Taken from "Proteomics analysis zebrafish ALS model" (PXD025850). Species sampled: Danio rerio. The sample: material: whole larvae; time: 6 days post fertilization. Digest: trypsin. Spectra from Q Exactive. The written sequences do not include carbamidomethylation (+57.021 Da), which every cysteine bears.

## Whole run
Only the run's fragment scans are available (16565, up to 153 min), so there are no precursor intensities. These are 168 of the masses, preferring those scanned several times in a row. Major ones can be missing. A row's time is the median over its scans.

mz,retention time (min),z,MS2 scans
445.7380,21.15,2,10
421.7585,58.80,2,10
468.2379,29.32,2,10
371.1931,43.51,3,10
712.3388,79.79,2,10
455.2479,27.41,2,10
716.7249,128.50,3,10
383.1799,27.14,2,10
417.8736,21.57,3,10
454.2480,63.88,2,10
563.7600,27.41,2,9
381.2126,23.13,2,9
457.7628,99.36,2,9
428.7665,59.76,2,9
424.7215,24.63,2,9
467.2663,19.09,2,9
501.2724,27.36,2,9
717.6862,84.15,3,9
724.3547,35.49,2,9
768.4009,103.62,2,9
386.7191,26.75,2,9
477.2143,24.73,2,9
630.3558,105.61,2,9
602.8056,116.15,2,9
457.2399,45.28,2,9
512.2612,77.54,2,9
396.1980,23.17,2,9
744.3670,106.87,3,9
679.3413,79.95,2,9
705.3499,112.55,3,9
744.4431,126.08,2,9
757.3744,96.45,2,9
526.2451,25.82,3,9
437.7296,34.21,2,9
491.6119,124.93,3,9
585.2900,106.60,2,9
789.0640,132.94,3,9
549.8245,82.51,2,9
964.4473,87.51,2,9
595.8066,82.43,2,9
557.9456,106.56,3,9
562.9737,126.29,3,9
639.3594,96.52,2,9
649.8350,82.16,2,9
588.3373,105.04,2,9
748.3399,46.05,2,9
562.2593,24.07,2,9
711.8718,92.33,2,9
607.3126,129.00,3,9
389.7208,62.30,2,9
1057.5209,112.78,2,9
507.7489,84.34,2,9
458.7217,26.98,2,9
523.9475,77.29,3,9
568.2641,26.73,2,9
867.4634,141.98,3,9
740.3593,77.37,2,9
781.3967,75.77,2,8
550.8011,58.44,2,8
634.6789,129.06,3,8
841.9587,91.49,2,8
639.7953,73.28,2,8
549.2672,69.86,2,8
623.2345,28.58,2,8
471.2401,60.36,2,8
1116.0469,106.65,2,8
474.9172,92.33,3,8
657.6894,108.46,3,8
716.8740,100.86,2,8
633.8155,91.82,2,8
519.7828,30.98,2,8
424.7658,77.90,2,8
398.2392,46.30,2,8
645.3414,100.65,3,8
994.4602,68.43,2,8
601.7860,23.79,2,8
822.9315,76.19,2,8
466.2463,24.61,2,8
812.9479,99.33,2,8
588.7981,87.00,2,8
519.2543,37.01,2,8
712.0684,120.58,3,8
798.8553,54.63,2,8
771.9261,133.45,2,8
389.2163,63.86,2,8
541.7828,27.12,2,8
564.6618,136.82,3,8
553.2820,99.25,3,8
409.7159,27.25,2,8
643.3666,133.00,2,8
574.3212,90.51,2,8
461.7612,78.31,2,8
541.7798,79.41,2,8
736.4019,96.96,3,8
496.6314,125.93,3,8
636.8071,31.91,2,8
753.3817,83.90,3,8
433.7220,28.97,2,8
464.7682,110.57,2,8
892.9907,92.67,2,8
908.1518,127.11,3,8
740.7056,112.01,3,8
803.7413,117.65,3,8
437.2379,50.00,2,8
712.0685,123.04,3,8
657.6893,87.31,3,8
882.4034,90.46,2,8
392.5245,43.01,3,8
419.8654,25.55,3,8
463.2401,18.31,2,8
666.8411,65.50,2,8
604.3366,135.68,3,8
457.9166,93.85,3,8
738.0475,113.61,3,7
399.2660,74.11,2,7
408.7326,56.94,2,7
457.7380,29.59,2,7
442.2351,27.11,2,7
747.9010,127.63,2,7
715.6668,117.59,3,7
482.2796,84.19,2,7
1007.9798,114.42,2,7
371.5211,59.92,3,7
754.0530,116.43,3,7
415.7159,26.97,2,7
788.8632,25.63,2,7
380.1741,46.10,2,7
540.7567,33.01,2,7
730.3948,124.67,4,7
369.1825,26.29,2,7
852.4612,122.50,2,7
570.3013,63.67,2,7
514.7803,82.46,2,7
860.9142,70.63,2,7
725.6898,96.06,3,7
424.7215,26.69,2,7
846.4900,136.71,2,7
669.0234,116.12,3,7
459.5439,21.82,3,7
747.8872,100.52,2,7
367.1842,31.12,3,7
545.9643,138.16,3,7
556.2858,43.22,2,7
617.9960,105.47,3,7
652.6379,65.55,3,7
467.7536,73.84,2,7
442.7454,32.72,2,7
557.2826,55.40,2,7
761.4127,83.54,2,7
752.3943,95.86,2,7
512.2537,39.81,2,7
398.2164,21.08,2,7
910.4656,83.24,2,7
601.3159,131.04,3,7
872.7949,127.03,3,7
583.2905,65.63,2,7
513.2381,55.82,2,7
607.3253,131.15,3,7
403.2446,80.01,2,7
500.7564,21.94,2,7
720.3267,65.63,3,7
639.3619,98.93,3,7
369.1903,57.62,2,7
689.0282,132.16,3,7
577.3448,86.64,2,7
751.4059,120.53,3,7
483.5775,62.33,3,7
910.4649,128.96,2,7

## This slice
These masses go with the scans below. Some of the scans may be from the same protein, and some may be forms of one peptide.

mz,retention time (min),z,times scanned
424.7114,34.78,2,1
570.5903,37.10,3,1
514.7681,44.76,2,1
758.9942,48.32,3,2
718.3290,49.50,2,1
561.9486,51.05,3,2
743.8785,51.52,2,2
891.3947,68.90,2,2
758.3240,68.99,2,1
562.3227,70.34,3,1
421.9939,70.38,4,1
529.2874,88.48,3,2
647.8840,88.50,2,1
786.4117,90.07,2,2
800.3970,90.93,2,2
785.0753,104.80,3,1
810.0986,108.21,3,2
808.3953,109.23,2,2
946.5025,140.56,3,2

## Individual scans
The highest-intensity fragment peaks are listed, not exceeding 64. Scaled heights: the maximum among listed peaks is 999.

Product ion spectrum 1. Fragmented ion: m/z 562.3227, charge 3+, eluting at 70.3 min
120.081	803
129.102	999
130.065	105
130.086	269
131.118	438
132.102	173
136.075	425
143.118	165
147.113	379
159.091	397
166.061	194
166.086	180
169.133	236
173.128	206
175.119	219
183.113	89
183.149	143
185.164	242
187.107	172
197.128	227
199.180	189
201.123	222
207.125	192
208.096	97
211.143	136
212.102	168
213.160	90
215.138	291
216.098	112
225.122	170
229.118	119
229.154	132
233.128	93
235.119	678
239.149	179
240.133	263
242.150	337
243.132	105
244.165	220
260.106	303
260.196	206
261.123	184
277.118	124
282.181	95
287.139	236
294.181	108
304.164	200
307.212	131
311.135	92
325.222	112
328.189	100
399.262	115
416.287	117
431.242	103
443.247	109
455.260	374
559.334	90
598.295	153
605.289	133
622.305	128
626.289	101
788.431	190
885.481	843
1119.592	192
Peak annotations: y1 +K 147.113, y2 +L 260.196, y4 +GV 416.287, y7 +GWE 788.431, y8 +P 885.481, y8^2 443.247, y10 +PH 1119.592, b2 +LQ 242.150, y1-18 129.102, y1-17 130.086, y4-17 399.262, b2-17 225.122, internal-PVP 294.181, internal-KPV 325.222, internal-PVPH 431.242, internal-PGWEGV 626.289, immonium W 159.091
Top candidate: LQKPVPHPGWEGVLK - secure, 99%
From: Carboxylic ester hydrolase (cel.2, A0AB12XWH9)

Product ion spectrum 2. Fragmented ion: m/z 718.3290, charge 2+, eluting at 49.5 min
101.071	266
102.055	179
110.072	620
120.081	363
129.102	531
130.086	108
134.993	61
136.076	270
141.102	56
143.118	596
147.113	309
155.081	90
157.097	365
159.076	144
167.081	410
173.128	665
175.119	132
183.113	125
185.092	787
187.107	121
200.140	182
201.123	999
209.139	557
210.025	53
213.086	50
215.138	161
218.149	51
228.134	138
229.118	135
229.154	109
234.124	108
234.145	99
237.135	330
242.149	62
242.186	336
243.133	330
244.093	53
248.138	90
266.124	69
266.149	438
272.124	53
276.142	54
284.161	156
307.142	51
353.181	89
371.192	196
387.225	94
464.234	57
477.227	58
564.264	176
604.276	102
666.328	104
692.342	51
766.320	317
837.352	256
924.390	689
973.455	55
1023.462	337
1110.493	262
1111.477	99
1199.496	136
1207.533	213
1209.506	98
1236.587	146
Peak annotations: y1 +K 147.113, y4 +SQD 477.227, y5 +S 564.264, y7 +SD 766.320, y8 +A 837.352, y9 +S 924.390, y10 +V 1023.462, y11 +S 1110.493, y12 +P 1207.533, y12^2 604.276, b2 +DI 229.118, y1-18 129.102, y1-17 130.086, a2 201.123, internal-PSV-18 266.149, internal-PSV 284.161, internal-PSVS 371.192, immonium Q 101.071
Top candidate: DIPSVSASDSSQDK - secure, 99%
From: Solute carrier family 12 member 7 isoform X1 (slc12a7b, A0A8M2BA14)

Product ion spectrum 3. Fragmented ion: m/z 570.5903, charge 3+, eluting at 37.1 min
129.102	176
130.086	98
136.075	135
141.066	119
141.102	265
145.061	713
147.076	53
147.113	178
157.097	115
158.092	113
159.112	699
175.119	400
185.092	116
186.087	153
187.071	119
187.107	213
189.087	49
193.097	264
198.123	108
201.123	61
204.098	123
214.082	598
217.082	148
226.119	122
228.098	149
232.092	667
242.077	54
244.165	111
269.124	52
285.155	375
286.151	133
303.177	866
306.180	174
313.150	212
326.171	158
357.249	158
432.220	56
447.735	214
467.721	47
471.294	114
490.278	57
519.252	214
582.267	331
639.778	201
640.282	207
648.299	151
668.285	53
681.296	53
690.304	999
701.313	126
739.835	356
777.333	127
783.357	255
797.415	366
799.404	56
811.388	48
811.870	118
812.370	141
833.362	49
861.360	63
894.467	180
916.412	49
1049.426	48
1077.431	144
Peak annotations: y1 +R 175.119, y2 +Q 303.177, y3 +E 432.220, y4 +S 519.252, y5 +E 648.299, y9^2 582.267, y11^2 +TD 690.304, y12^2 +V 739.835, y13^2 +S 783.357, y14^2 +G 811.870, b2 +SG 145.061, b3 +S 232.092, b12^2 639.778, y1-17 158.092, y2-17 286.151, y11-18^2 681.296, b3-18 214.082, b4-18 313.150, a3 204.098, internal-SV-28 159.112, internal-SV 187.107, internal-TD-28 189.087, internal-VT 201.123, internal-TD 217.082, b12^2 isotope 640.282, y14^2 isotope 812.370
Top candidate: SGSVTDTEREESEQR - secure, 99%
From: E3 ubiquitin-protein ligase HUWE1 isoform X1 (huwe1, A0AC58IK23)

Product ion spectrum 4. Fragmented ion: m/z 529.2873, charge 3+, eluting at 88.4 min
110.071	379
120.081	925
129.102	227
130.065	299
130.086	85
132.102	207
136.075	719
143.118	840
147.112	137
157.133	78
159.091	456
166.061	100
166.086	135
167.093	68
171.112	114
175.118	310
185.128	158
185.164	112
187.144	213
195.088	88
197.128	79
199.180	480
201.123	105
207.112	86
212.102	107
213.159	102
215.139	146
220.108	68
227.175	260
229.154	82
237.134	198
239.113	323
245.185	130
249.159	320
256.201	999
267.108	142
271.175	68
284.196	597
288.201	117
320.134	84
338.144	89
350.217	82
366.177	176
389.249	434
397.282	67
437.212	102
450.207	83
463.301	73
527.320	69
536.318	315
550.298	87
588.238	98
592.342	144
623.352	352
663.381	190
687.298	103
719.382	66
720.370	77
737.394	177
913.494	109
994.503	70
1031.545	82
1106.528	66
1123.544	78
Peak annotations: y1 +R 175.118, y2 +I 288.201, y3 +T 389.249, y4 +F 536.318, y5 +S 623.352, y6 +N 737.394, y8 +AW 994.503, y9 +E 1123.544, b2 +II 227.175, b4 +VH 463.301, b5 +E 592.342, b6 +A 663.381, y2-17 271.175, y6-18 719.382, y6-17 720.370, y9-17 1106.528, a2 199.180, internal-HEA-18 320.134, internal-HEA 338.144, internal-IVH 350.217, internal-VHE 366.177, internal-VHEA 437.212, immonium H 110.071, immonium F 120.081, immonium W 159.091
Top candidate: IIVHEAWNSFTIR - secure, 99%
From: pancreatic elastase II (ela2l, Q7SZ51)

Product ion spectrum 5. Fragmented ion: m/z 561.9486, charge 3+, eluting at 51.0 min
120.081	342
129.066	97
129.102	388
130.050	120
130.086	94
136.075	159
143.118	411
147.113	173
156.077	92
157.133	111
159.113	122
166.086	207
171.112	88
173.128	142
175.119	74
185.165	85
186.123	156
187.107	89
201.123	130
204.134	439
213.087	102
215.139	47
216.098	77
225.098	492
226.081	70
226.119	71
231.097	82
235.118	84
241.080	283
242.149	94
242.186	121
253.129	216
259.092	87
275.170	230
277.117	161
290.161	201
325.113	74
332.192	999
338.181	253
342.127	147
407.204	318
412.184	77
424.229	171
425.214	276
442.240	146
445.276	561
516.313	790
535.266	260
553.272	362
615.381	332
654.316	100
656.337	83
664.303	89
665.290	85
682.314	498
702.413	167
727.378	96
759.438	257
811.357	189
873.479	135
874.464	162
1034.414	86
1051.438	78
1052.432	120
Peak annotations: y1 +K 147.113, y2 +G 204.134, y3 +A 275.170, y4 +G 332.192, y5 +I 445.276, y6 +A 516.313, y7 +V 615.381, y8 +S 702.413, y9 +G 759.438, y10 +N 873.479, b2 +HS 225.098, b3 +L 338.181, b4 +S 425.214, b5 +Q 553.272, b6 +E 682.314, b7 +E 811.357, y1-18 129.102, y1-17 130.086, y2-18 186.123, y2-17 187.107, b4-18 407.204, b5-18 535.266, b6-18 664.303, b6-17 665.290, b10-18 1051.438, b10-17 1052.432, a6 654.316, internal-GA 129.066, internal-VA-28 143.118, internal-VA 171.112, internal-SL-28 173.128, internal-SL 201.123, internal-SQ 216.098, internal-EE-28 231.097, internal-EE-18 241.080, internal-AIG 242.149, internal-EE 259.092
Top candidate: HSLSQEENGSVAIGAGK - secure, 99%
From: pancreatic elastase II (ela2l, Q7SZ51)

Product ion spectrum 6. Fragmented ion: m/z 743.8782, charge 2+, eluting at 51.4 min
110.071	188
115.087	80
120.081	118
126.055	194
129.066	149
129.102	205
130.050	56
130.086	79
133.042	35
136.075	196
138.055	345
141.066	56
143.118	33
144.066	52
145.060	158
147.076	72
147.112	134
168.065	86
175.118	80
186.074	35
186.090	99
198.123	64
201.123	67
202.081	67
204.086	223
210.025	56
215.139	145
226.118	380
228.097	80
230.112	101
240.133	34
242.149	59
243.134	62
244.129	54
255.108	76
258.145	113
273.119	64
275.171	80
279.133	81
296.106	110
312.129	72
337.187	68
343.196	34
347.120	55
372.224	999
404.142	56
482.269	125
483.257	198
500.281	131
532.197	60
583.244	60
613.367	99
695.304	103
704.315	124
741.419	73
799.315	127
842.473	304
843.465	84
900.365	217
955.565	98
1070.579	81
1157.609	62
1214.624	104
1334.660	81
Peak annotations: y1 +K 147.112, y2 +Q 275.171, y3 +P 372.224, y4 +Q 500.281, y5 +I 613.367, y6 +Q 741.419, y7 +T 842.473, y8 +I 955.565, y9 +D 1070.579, y10 +S 1157.609, y11 +G 1214.624, b2 +AG 129.066, b3 +G 186.090, b4 +S 273.119, b7 +GSD 532.197, y1-18 129.102, y1-17 130.086, y2-17 258.145, y4-18 482.269, y4-17 483.257, b4-18 255.108, b5-18 312.129, internal-GGS 202.081, internal-ITQ 343.196, internal-SGSD 347.120
Top candidate: AGGSGSDITQIQPQK - secure, 99%
From: Integrin beta (itgb3a, Q3LTM4)

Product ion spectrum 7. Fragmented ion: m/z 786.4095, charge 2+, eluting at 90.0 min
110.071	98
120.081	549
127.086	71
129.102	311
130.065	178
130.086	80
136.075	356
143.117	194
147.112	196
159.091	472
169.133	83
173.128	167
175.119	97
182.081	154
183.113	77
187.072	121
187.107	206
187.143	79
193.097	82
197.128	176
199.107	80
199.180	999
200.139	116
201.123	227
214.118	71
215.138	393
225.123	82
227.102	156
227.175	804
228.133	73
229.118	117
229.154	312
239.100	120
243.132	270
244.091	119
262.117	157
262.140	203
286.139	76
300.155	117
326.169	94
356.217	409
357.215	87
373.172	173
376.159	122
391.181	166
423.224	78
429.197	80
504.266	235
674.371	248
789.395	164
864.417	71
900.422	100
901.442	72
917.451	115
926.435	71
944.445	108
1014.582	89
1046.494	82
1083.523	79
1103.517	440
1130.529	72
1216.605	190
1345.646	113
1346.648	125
Peak annotations: y1 +K 147.112, y2 +D 262.140, y3 +E 391.181, y4 +L 504.266, y6 +GL 674.371, y7 +D 789.395, y8 +Q 917.451, y9 +E 1046.494, y10 +G 1103.517, y11 +L 1216.605, y12 +E 1345.646, b2 +LL 227.175, b3 +E 356.217, y1-18 129.102, y1-17 130.086, y3-18 373.172, y8-17 900.422, a2 199.180, internal-DGL 286.139, internal-ELG 300.155, internal-ELGE 429.197, y12 isotope 1346.648
Top candidate: LLELGEQDGLLEDK - secure, 99%
From: Integrin beta-4 isoform X1 (itgb4, A0AC58G6C8)

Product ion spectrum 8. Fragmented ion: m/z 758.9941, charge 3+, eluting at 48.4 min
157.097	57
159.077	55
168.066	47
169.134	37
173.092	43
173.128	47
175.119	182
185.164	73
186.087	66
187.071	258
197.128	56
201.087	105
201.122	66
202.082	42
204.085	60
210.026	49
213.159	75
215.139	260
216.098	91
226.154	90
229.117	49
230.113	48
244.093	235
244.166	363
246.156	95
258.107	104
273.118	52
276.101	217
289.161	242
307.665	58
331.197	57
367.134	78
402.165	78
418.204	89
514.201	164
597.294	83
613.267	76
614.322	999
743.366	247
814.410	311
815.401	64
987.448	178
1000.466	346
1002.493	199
Peak annotations: y1 +R 175.119, y2 +N 289.161, y3 +E 418.204, y5 +PV 614.322, y5^2 307.665, y6 +E 743.366, y7 +A 814.410, y9 +GE 1000.466, y5-17 597.294, internal-VG 157.097, internal-GE-28 159.077, internal-PV-28 169.134, internal-EA-28 173.092, internal-QG 186.087, internal-GE 187.071, internal-PV 197.128, internal-EA 201.087, internal-EV-28 201.122, internal-SN 202.082, internal-NT 216.098, internal-EV 229.117, internal-TQ 230.113, internal-QD 244.093, internal-GEA 258.107
Top candidate: DSNSNTQDQGEVGEAEPVENR - probable, 90%
From: E3 ubiquitin-protein ligase HUWE1 isoform X1 (huwe1, A0AC58IK23)

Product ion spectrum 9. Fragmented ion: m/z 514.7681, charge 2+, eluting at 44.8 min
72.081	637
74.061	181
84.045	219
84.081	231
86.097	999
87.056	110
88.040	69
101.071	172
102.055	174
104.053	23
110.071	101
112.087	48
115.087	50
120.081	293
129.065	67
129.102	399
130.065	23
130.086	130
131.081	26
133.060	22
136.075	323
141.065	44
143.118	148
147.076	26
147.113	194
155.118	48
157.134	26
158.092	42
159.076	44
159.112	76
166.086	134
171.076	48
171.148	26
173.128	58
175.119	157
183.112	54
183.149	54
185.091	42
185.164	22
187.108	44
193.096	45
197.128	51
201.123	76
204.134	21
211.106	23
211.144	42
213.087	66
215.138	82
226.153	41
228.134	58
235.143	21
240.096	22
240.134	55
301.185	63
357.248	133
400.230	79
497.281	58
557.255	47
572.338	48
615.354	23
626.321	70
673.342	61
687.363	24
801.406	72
Peak annotations: y1 +R 175.119, y3 +PQ 400.230, y5 +CI 673.342, y6 +Q 801.406, b2 +AG 129.065, b3 +V 228.134, y1-17 158.092, a2 101.071, immonium V 72.081, immonium Q-17 84.045, immonium L/I 86.097, immonium R-17 112.087
Top candidate: AGVQCIPQR - uncertain, 55%
From: E3 ubiquitin-protein ligase HUWE1 isoform X1 (huwe1, A0AC58IK23), if the peptide is right

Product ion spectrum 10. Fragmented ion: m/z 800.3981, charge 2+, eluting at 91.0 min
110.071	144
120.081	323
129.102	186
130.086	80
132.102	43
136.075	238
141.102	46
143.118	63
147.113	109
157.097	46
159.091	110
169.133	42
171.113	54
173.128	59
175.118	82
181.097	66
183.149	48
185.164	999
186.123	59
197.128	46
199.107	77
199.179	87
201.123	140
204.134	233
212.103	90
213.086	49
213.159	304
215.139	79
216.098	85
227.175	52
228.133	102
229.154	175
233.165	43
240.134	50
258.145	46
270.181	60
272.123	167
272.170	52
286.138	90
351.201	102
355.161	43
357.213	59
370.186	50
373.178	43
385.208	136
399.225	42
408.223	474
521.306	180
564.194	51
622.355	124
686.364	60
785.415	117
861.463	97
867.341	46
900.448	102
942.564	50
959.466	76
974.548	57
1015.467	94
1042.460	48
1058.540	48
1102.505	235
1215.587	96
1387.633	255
Peak annotations: y1 +K 147.113, y2 +G 204.134, y3 +F 351.201, y4 +G 408.223, y5 +I 521.306, y6 +T 622.355, y7 +Y 785.415, y8 +D 900.448, y9 +D 1015.467, y10 +S 1102.505, y11 +L 1215.587, y13 +GD 1387.633, b2 +LV 213.159, b3 +G 270.181, b4 +D 385.208, y1-18 129.102, y1-17 130.086, y2-18 186.123, a2 185.164, a4 357.213, internal-IG-28 143.118, internal-VG 157.097, internal-IG 171.113, internal-LS-28 173.128, internal-TI-18 197.128, internal-LS 201.123, internal-TI 215.139, internal-VGD 272.123, internal-GDL 286.138, immonium F 120.081, immonium Y 136.075
Top candidate: LVGDLSDDYTIGFGK - secure, 99%
From: Integrin beta-4 isoform X1 (itgb4, A0AC58G6C8)

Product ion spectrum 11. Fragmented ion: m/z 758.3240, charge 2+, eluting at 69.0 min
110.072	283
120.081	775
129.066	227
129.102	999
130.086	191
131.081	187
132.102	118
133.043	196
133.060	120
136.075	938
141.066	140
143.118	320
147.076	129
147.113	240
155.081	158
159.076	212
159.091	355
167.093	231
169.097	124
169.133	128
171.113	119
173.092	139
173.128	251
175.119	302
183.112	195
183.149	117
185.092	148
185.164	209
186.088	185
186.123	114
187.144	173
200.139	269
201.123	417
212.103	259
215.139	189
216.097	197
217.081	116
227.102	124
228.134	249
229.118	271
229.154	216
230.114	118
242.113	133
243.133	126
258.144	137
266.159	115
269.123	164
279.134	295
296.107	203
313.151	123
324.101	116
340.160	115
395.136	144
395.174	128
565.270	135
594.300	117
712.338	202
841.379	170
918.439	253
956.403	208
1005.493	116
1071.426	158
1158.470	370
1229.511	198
Peak annotations: y1 +R 175.119, y4 +ENF 565.270, y5 +F 712.338, y6 +E 841.379, y7 +D 956.403, y8 +D 1071.426, y9 +S 1158.470, y10 +A 1229.511, b2 +GA 129.066, b3 +G 186.088, b4-18 269.123, b5-18 340.160, internal-AGT-18 212.103, internal-AGT 230.114, immonium F 120.081
Top candidate: GAGTASDDEFENFR - secure, 99%
From: E3 ubiquitin-protein ligase HUWE1 isoform X1 (huwe1, A0AC58IK23)

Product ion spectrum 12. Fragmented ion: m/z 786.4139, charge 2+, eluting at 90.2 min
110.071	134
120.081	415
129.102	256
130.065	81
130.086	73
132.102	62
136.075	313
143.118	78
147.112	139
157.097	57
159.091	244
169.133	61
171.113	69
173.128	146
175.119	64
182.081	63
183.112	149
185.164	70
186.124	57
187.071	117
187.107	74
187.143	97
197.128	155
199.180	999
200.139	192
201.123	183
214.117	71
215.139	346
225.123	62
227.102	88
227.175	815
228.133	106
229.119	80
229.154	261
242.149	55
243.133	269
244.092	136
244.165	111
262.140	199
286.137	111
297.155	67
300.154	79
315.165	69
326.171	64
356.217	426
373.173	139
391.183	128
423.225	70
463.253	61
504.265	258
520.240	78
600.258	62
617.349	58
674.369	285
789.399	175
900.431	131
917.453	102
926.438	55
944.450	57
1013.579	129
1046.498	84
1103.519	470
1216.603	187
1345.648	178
Same precursor as scan 7 and at about the same time. Recurring here: that scan's y4, y6, y7, y8, y9, y10, y11 and y12.
Peak annotations: y1 +K 147.112, y2 +D 262.140, y3 +E 391.183, y4 +L 504.265, y5 +L 617.349, y6 +G 674.369, y7 +D 789.399, y8 +Q 917.453, y9 +E 1046.498, y10 +G 1103.519, y11 +L 1216.603, y12 +E 1345.648, b2 +LL 227.175, b3 +E 356.217, y1-18 129.102, y1-17 130.086, y3-18 373.173, y8-17 900.431, a2 199.180, internal-LG-28 143.118, internal-LG 171.113, internal-GE 187.071, internal-LE-28 215.139, internal-LE-18 225.123, internal-LE 243.133, internal-QD 244.092, internal-DGL 286.137, internal-ELG 300.154
Top candidate: LLELGEQDGLLEDK - secure, 99%
From: Integrin beta-4 isoform X1 (itgb4, A0AC58G6C8)

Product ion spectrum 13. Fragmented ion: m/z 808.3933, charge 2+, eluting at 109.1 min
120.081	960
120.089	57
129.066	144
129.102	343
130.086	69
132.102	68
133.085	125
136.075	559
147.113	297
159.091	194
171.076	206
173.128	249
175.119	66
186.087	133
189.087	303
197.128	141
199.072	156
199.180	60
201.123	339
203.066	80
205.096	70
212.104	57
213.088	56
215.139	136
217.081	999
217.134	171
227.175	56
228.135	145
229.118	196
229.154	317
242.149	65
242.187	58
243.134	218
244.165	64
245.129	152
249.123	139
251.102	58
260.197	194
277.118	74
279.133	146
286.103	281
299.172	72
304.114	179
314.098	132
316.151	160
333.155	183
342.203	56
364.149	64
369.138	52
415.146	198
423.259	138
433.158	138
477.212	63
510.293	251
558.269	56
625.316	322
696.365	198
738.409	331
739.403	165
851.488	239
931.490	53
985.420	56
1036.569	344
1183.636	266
Peak annotations: y1 +K 147.113, y2 +I 260.197, y3 +Y 423.259, y4 +S 510.293, y5 +D 625.316, y6 +I 738.409, y7 +L 851.488, y9 +GQ 1036.569, y10 +F 1183.636, b2 +TD 217.081, b3 +S 304.114, b4 +E 433.158, y1-18 129.102, y1-17 130.086, y2-18 242.187, b2-18 199.072, b3-18 286.103, b4-18 415.146, a2 189.087, internal-GQ 186.087, internal-LI-28 199.180, internal-ID-28 201.123, internal-DS 203.066, internal-FG 205.096, internal-LI 227.175, internal-ID 229.118, internal-QL 242.149, internal-EF-28 249.123, internal-SY 251.102, internal-EF 277.118, internal-GQL 299.172, internal-IDS 316.151, internal-FGQ 333.155, internal-LID 342.203, internal-SEF 364.149, immonium F 120.081, immonium Y 136.075
Top candidate: TDSEFGQLIDSYIK - secure, 99%
From: UMP-CMP kinase (cmpk, Q7ZWE9)

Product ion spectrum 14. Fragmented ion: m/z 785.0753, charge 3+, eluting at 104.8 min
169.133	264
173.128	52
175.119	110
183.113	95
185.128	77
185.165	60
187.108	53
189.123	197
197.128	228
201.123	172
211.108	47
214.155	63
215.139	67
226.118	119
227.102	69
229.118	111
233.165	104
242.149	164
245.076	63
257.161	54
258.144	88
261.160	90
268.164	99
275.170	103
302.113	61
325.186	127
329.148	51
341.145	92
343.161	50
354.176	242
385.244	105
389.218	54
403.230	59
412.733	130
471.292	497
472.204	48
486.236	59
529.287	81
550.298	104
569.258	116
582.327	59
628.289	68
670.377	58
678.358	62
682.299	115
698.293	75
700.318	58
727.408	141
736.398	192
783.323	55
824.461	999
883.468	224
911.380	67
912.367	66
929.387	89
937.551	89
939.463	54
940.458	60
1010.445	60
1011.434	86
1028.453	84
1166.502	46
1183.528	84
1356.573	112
Peak annotations: y2 +QK 275.170, y4 +PV 471.292, y6 +AQ 670.377, y7 +G 727.408, y8 +P 824.461, y8^2 412.733, y9 +I 937.551, b2 +EV 229.118, b6 700.318, b8 +ND 929.387, b9 +V 1028.453, y2-18 257.161, y2-17 258.144, y5-17 582.327, b2-18 211.108, b6-18 682.299, b8-18 911.380, b8-17 912.367, b9-18 1010.445, b9-17 1011.434, a2 201.123, internal-PV-28 169.133, internal-PV 197.128, internal-LQ-28 214.155, internal-QP 226.118, internal-FL-28 233.165, internal-LQ 242.149, internal-ED 245.076, internal-FL 261.160, internal-IPG 268.164, internal-QPV 325.186, internal-NDV 329.148, internal-DNL 343.161, internal-PGAQ 354.176, internal-FLQ 389.218, internal-EDNL 472.204, internal-PGAQPV 550.298
Top candidate: EVEDNLNDVFLQIPGAQPVQK - secure, 99%
From: Integrin beta-4 isoform X1 (itgb4, A0AC58G6C8)
Likely interfering peptide: VSWRPPSDDGGSDIFGYIVER (3+), giving y1 175.119, b2 187.108, y3 403.230, b4 529.287, y6 736.398, y7 883.468, b13 1356.573

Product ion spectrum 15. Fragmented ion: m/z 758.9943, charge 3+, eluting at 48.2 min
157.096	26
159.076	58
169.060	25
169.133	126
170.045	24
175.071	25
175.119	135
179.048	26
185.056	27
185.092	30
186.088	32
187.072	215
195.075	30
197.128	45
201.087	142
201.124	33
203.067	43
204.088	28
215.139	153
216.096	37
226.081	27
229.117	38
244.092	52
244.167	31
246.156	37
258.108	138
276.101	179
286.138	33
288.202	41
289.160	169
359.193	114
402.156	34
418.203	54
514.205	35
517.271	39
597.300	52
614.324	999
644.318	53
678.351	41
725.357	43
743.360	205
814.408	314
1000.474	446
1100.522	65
The same precursor as scan 8 and at about the same time. Recurring here: scan 8's y1, y2, y3, y5, y6, y7 and y9.
Peak annotations: y1 +R 175.119, y2 +N 289.160, y3 +E 418.203, y4 +V 517.271, y5 +P 614.324, y6 +E 743.360, y7 +A 814.408, y9 +GE 1000.474, b2 +DS 203.067, y5-17 597.300, y6-18 725.357, b2-18 185.056, a2 175.071, internal-VG 157.096, internal-GE-28 159.076, internal-GE-18 169.060, internal-PV-28 169.133, internal-QG 186.088, internal-GE 187.072, internal-PV 197.128, internal-EA 201.087, internal-EV-28 201.124, internal-NT 216.096, internal-EV 229.117, internal-QD 244.092, internal-GEA 258.108, internal-GEV 286.138
Top candidate: DSNSNTQDQGEVGEAEPVENR - probable, 90%
From: E3 ubiquitin-protein ligase HUWE1 isoform X1 (huwe1, A0AC58IK23)

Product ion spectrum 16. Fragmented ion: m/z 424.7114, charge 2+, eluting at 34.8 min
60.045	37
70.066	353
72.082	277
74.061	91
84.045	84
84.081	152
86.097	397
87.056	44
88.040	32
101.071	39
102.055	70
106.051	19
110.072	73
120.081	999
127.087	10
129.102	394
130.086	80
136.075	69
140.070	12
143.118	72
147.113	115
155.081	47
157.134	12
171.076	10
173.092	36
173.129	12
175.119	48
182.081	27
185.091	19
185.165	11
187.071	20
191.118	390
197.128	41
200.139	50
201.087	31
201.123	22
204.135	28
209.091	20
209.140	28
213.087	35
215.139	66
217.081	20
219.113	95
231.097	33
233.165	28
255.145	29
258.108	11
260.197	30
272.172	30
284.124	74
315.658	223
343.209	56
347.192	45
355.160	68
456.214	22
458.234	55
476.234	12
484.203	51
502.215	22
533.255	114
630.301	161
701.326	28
Peak annotations: y1 +K 147.113, y3 +AE 347.192, y4 +E 476.234, y5 +G 533.255, y6^2 +P 315.658, b2 +FA 219.113, y1-18 129.102, y1-17 130.086, a2 191.118, internal-PG-28 127.087, internal-PG 155.081, internal-EA-28 173.092, internal-GE 187.071, internal-EA 201.087, internal-GEA 258.108, internal-PGE 284.124, internal-APGE 355.160, internal-PGEAE 484.203, immonium P 70.066, immonium E-18 84.045, immonium K-17 84.081, immonium E 102.055, immonium F 120.081
Top candidate: FAPGEAEK - secure, 98%
From: Integrin beta-4 isoform X1 (itgb4, A0AC58G6C8)

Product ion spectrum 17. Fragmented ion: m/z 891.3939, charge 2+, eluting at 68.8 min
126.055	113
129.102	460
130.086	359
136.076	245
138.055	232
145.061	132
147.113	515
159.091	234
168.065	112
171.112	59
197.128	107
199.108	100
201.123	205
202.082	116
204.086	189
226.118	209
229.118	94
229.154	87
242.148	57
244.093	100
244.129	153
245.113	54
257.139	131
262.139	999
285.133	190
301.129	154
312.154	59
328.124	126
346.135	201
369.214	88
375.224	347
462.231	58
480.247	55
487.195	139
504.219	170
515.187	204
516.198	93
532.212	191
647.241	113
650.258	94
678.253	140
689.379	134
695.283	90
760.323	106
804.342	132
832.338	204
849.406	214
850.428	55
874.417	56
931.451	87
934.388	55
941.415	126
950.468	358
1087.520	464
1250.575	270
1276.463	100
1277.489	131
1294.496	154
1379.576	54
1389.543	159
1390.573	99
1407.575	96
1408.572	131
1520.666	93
Peak annotations: y1 +K 147.113, y2 +D 262.139, y3 +I 375.224, y7 689.379, y8 +C 849.406, y9 +T 950.468, y10 +H 1087.520, y11 +Y 1250.575, b2 +SG 145.061, b4 +SN 346.135, b5 +W 532.212, b6 +Y 695.283, b7 +H 832.338, b12 1294.496, b13 +L 1407.575, b14 +I 1520.666, y1-18 129.102, y1-17 130.086, y2-18 244.129, y2-17 245.113, b4-18 328.124, b5-17 515.187, b6-17 678.253, b12-18 1276.463, b12-17 1277.489, b13-18 1389.543, b13-17 1390.573, a5 504.219, a7 804.342, a13 1379.576, internal-SL 201.123, internal-SN 202.082, internal-ID 229.118, internal-NW 301.129, immonium Y 136.076, immonium W 159.091, b13 isotope 1408.572
Top candidate: SGSNWYHTCGGSLIDK - probable, 90%
From: pancreatic elastase II (ela2l, Q7SZ51)

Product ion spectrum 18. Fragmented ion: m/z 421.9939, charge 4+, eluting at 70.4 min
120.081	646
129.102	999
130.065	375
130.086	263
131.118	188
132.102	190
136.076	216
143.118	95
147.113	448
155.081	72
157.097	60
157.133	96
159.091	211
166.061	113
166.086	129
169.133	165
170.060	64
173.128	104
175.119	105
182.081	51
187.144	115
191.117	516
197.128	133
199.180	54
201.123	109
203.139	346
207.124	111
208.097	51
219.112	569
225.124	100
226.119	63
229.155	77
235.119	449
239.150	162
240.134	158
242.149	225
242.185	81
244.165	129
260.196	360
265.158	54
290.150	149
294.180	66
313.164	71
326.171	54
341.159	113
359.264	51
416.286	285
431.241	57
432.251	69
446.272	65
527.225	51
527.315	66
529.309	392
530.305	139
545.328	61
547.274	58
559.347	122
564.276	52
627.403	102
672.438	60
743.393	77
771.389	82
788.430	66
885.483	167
Same neutral mass as scan 1, at another charge and at about the same time. The peaks in common include scan 1's b2, y1, y2, y4, y7 and y8.
Peak annotations: y1 +K 147.113, y2 +L 260.196, y3 +V 359.264, y4 +G 416.286, y5 +E 545.328, y7 +GW 788.430, y8 +P 885.483, b2 +LQ 242.149, y1-18 129.102, y1-17 130.086, y2-18 242.185, y5-18 527.315, b2-17 225.124, internal-PVP 294.180, internal-PGW 341.159, internal-PVPH 431.241, internal-PGWEG 527.225, immonium W 159.091
Top candidate: LQKPVPHPGWEGVLK - secure, 99%
From: Carboxylic ester hydrolase (cel.2, A0AB12XWH9)

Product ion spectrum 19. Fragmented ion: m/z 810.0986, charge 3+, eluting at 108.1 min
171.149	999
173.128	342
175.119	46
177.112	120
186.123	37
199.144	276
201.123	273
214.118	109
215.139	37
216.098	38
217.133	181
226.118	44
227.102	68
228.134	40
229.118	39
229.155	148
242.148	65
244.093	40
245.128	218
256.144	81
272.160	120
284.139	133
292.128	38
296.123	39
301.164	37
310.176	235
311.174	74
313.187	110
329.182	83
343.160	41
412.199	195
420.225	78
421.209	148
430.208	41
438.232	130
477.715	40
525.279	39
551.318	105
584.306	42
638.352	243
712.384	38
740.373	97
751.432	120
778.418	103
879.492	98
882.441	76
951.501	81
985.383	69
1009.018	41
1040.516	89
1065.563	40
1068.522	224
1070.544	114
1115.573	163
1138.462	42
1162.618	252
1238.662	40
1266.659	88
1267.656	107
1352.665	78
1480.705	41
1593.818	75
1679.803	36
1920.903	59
Peak annotations: y2 +YK 310.176, y3 +Q 438.232, y4 +L 551.318, y5 +S 638.352, y6 +I 751.432, y8 +WQ 1065.563, y9 +P 1162.618, y15^2 951.501, y16^2 +D 1009.018, y19^2 +GGV 1115.573, b2 +VV 199.144, b4 +GG 313.187, b9 879.492, b12 +NSW 1266.659, y3-18 420.225, y3-17 421.209, a2 171.149, a12 1238.662, internal-IS-28 173.128, internal-IS 201.123, internal-VGG 214.118, internal-QI 242.148, internal-WP-28 256.144, internal-WP 284.139, internal-QY 292.128, internal-QIS 329.182, internal-PWQ 412.199, internal-PWQI 525.279, b12 isotope 1267.656
Top candidate: VVGGVDVRPNSWPWQISLQYK - secure, 99%
From: pancreatic elastase II (ela2l, Q7SZ51)

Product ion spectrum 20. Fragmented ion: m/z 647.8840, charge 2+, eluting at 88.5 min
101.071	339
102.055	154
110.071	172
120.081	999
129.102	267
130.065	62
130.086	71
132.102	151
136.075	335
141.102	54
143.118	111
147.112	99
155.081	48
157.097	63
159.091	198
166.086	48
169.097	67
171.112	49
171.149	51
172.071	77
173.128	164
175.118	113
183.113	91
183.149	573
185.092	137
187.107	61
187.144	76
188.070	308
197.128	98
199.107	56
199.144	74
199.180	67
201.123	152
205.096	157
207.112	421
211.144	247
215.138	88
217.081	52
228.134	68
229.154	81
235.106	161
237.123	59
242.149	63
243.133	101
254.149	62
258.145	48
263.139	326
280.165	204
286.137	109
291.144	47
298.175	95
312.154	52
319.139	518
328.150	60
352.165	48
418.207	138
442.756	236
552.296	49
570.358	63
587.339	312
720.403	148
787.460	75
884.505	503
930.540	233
Peak annotations: y1 +K 147.112, y5 587.339, y7 +SI 787.460, y8 +P 884.505, y8^2 442.756, b2 +LS 201.123, b3 +P 298.175, y1-18 129.102, y1-17 130.086, b2-18 183.113, b3-18 280.165, a2 173.128, immonium E 102.055
Top candidate: LSPLPSIPETIK - secure, 99%
From: E3 ubiquitin-protein ligase HUWE1 isoform X1 (huwe1, A0AC58IK23)

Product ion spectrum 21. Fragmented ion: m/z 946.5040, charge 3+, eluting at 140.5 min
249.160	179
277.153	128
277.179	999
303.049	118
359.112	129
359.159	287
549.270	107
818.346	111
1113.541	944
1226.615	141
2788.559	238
Peak annotations: y7 818.346, y10 +PVV 1113.541, y11 +L 1226.615, b2 +LY 277.153, b5 +TNG 549.270, a2 249.160
Top candidate: LYTNGPLADILQQALLPVVDHATCSK - uncertain, 60%
From: pancreatic elastase II (ela2l, Q7SZ51), if the peptide is right

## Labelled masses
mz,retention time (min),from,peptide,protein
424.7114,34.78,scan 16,FAPGEAEK,itgb4
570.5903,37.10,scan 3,SGSVTDTEREESEQR,huwe1
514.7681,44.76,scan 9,AGVQCIPQR (uncertain),"huwe1, if the peptide is right"
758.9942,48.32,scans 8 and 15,DSNSNTQDQGEVGEAEPVENR,huwe1
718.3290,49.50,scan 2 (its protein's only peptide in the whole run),DIPSVSASDSSQDK,slc12a7b (rests on one peptide)
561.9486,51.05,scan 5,HSLSQEENGSVAIGAGK,ela2l
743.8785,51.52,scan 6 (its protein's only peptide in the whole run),AGGSGSDITQIQPQK,itgb3a (rests on one peptide)
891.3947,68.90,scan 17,SGSNWYHTCGGSLIDK,ela2l
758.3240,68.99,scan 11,GAGTASDDEFENFR,huwe1
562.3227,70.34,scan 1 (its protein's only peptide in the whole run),LQKPVPHPGWEGVLK,cel.2 (rests on one peptide)
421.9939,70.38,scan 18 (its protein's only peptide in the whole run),LQKPVPHPGWEGVLK,cel.2 (rests on one peptide)
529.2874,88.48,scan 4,IIVHEAWNSFTIR,ela2l
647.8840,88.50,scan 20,LSPLPSIPETIK,huwe1
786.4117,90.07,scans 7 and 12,LLELGEQDGLLEDK,itgb4
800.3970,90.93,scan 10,LVGDLSDDYTIGFGK,itgb4
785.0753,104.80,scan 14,EVEDNLNDVFLQIPGAQPVQK,itgb4
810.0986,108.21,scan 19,VVGGVDVRPNSWPWQISLQYK,ela2l
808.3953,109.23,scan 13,TDSEFGQLIDSYIK,cmpk
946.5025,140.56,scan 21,LYTNGPLADILQQALLPVVDHATCSK (uncertain),"ela2l, if the peptide is right"

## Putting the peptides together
- Scans 3, 8, 11, 15 and 20: 4 peptides of E3 ubiquitin-protein ligase HUWE1 isoform X1 (huwe1, A0AC58IK23). These scans cover residues 1766-1780, 1985-1998, 2015-2026 and 2372-2392 of its 4569 residues. Scan 9 may belong here too.
- Scans 4, 5, 17 and 19: 4 peptides of pancreatic elastase II (ela2l, Q7SZ51). These scans cover residues 29-65 and 88-117 of its 267 residues. Scan 21 may belong here too.
- Scans 7, 10, 12, 14 and 16: 4 peptides of Integrin beta-4 isoform X1 (itgb4, A0AC58G6C8). These scans cover residues 157-171, 847-867, 1062-1075 and 1162-1169 of its 1979 residues.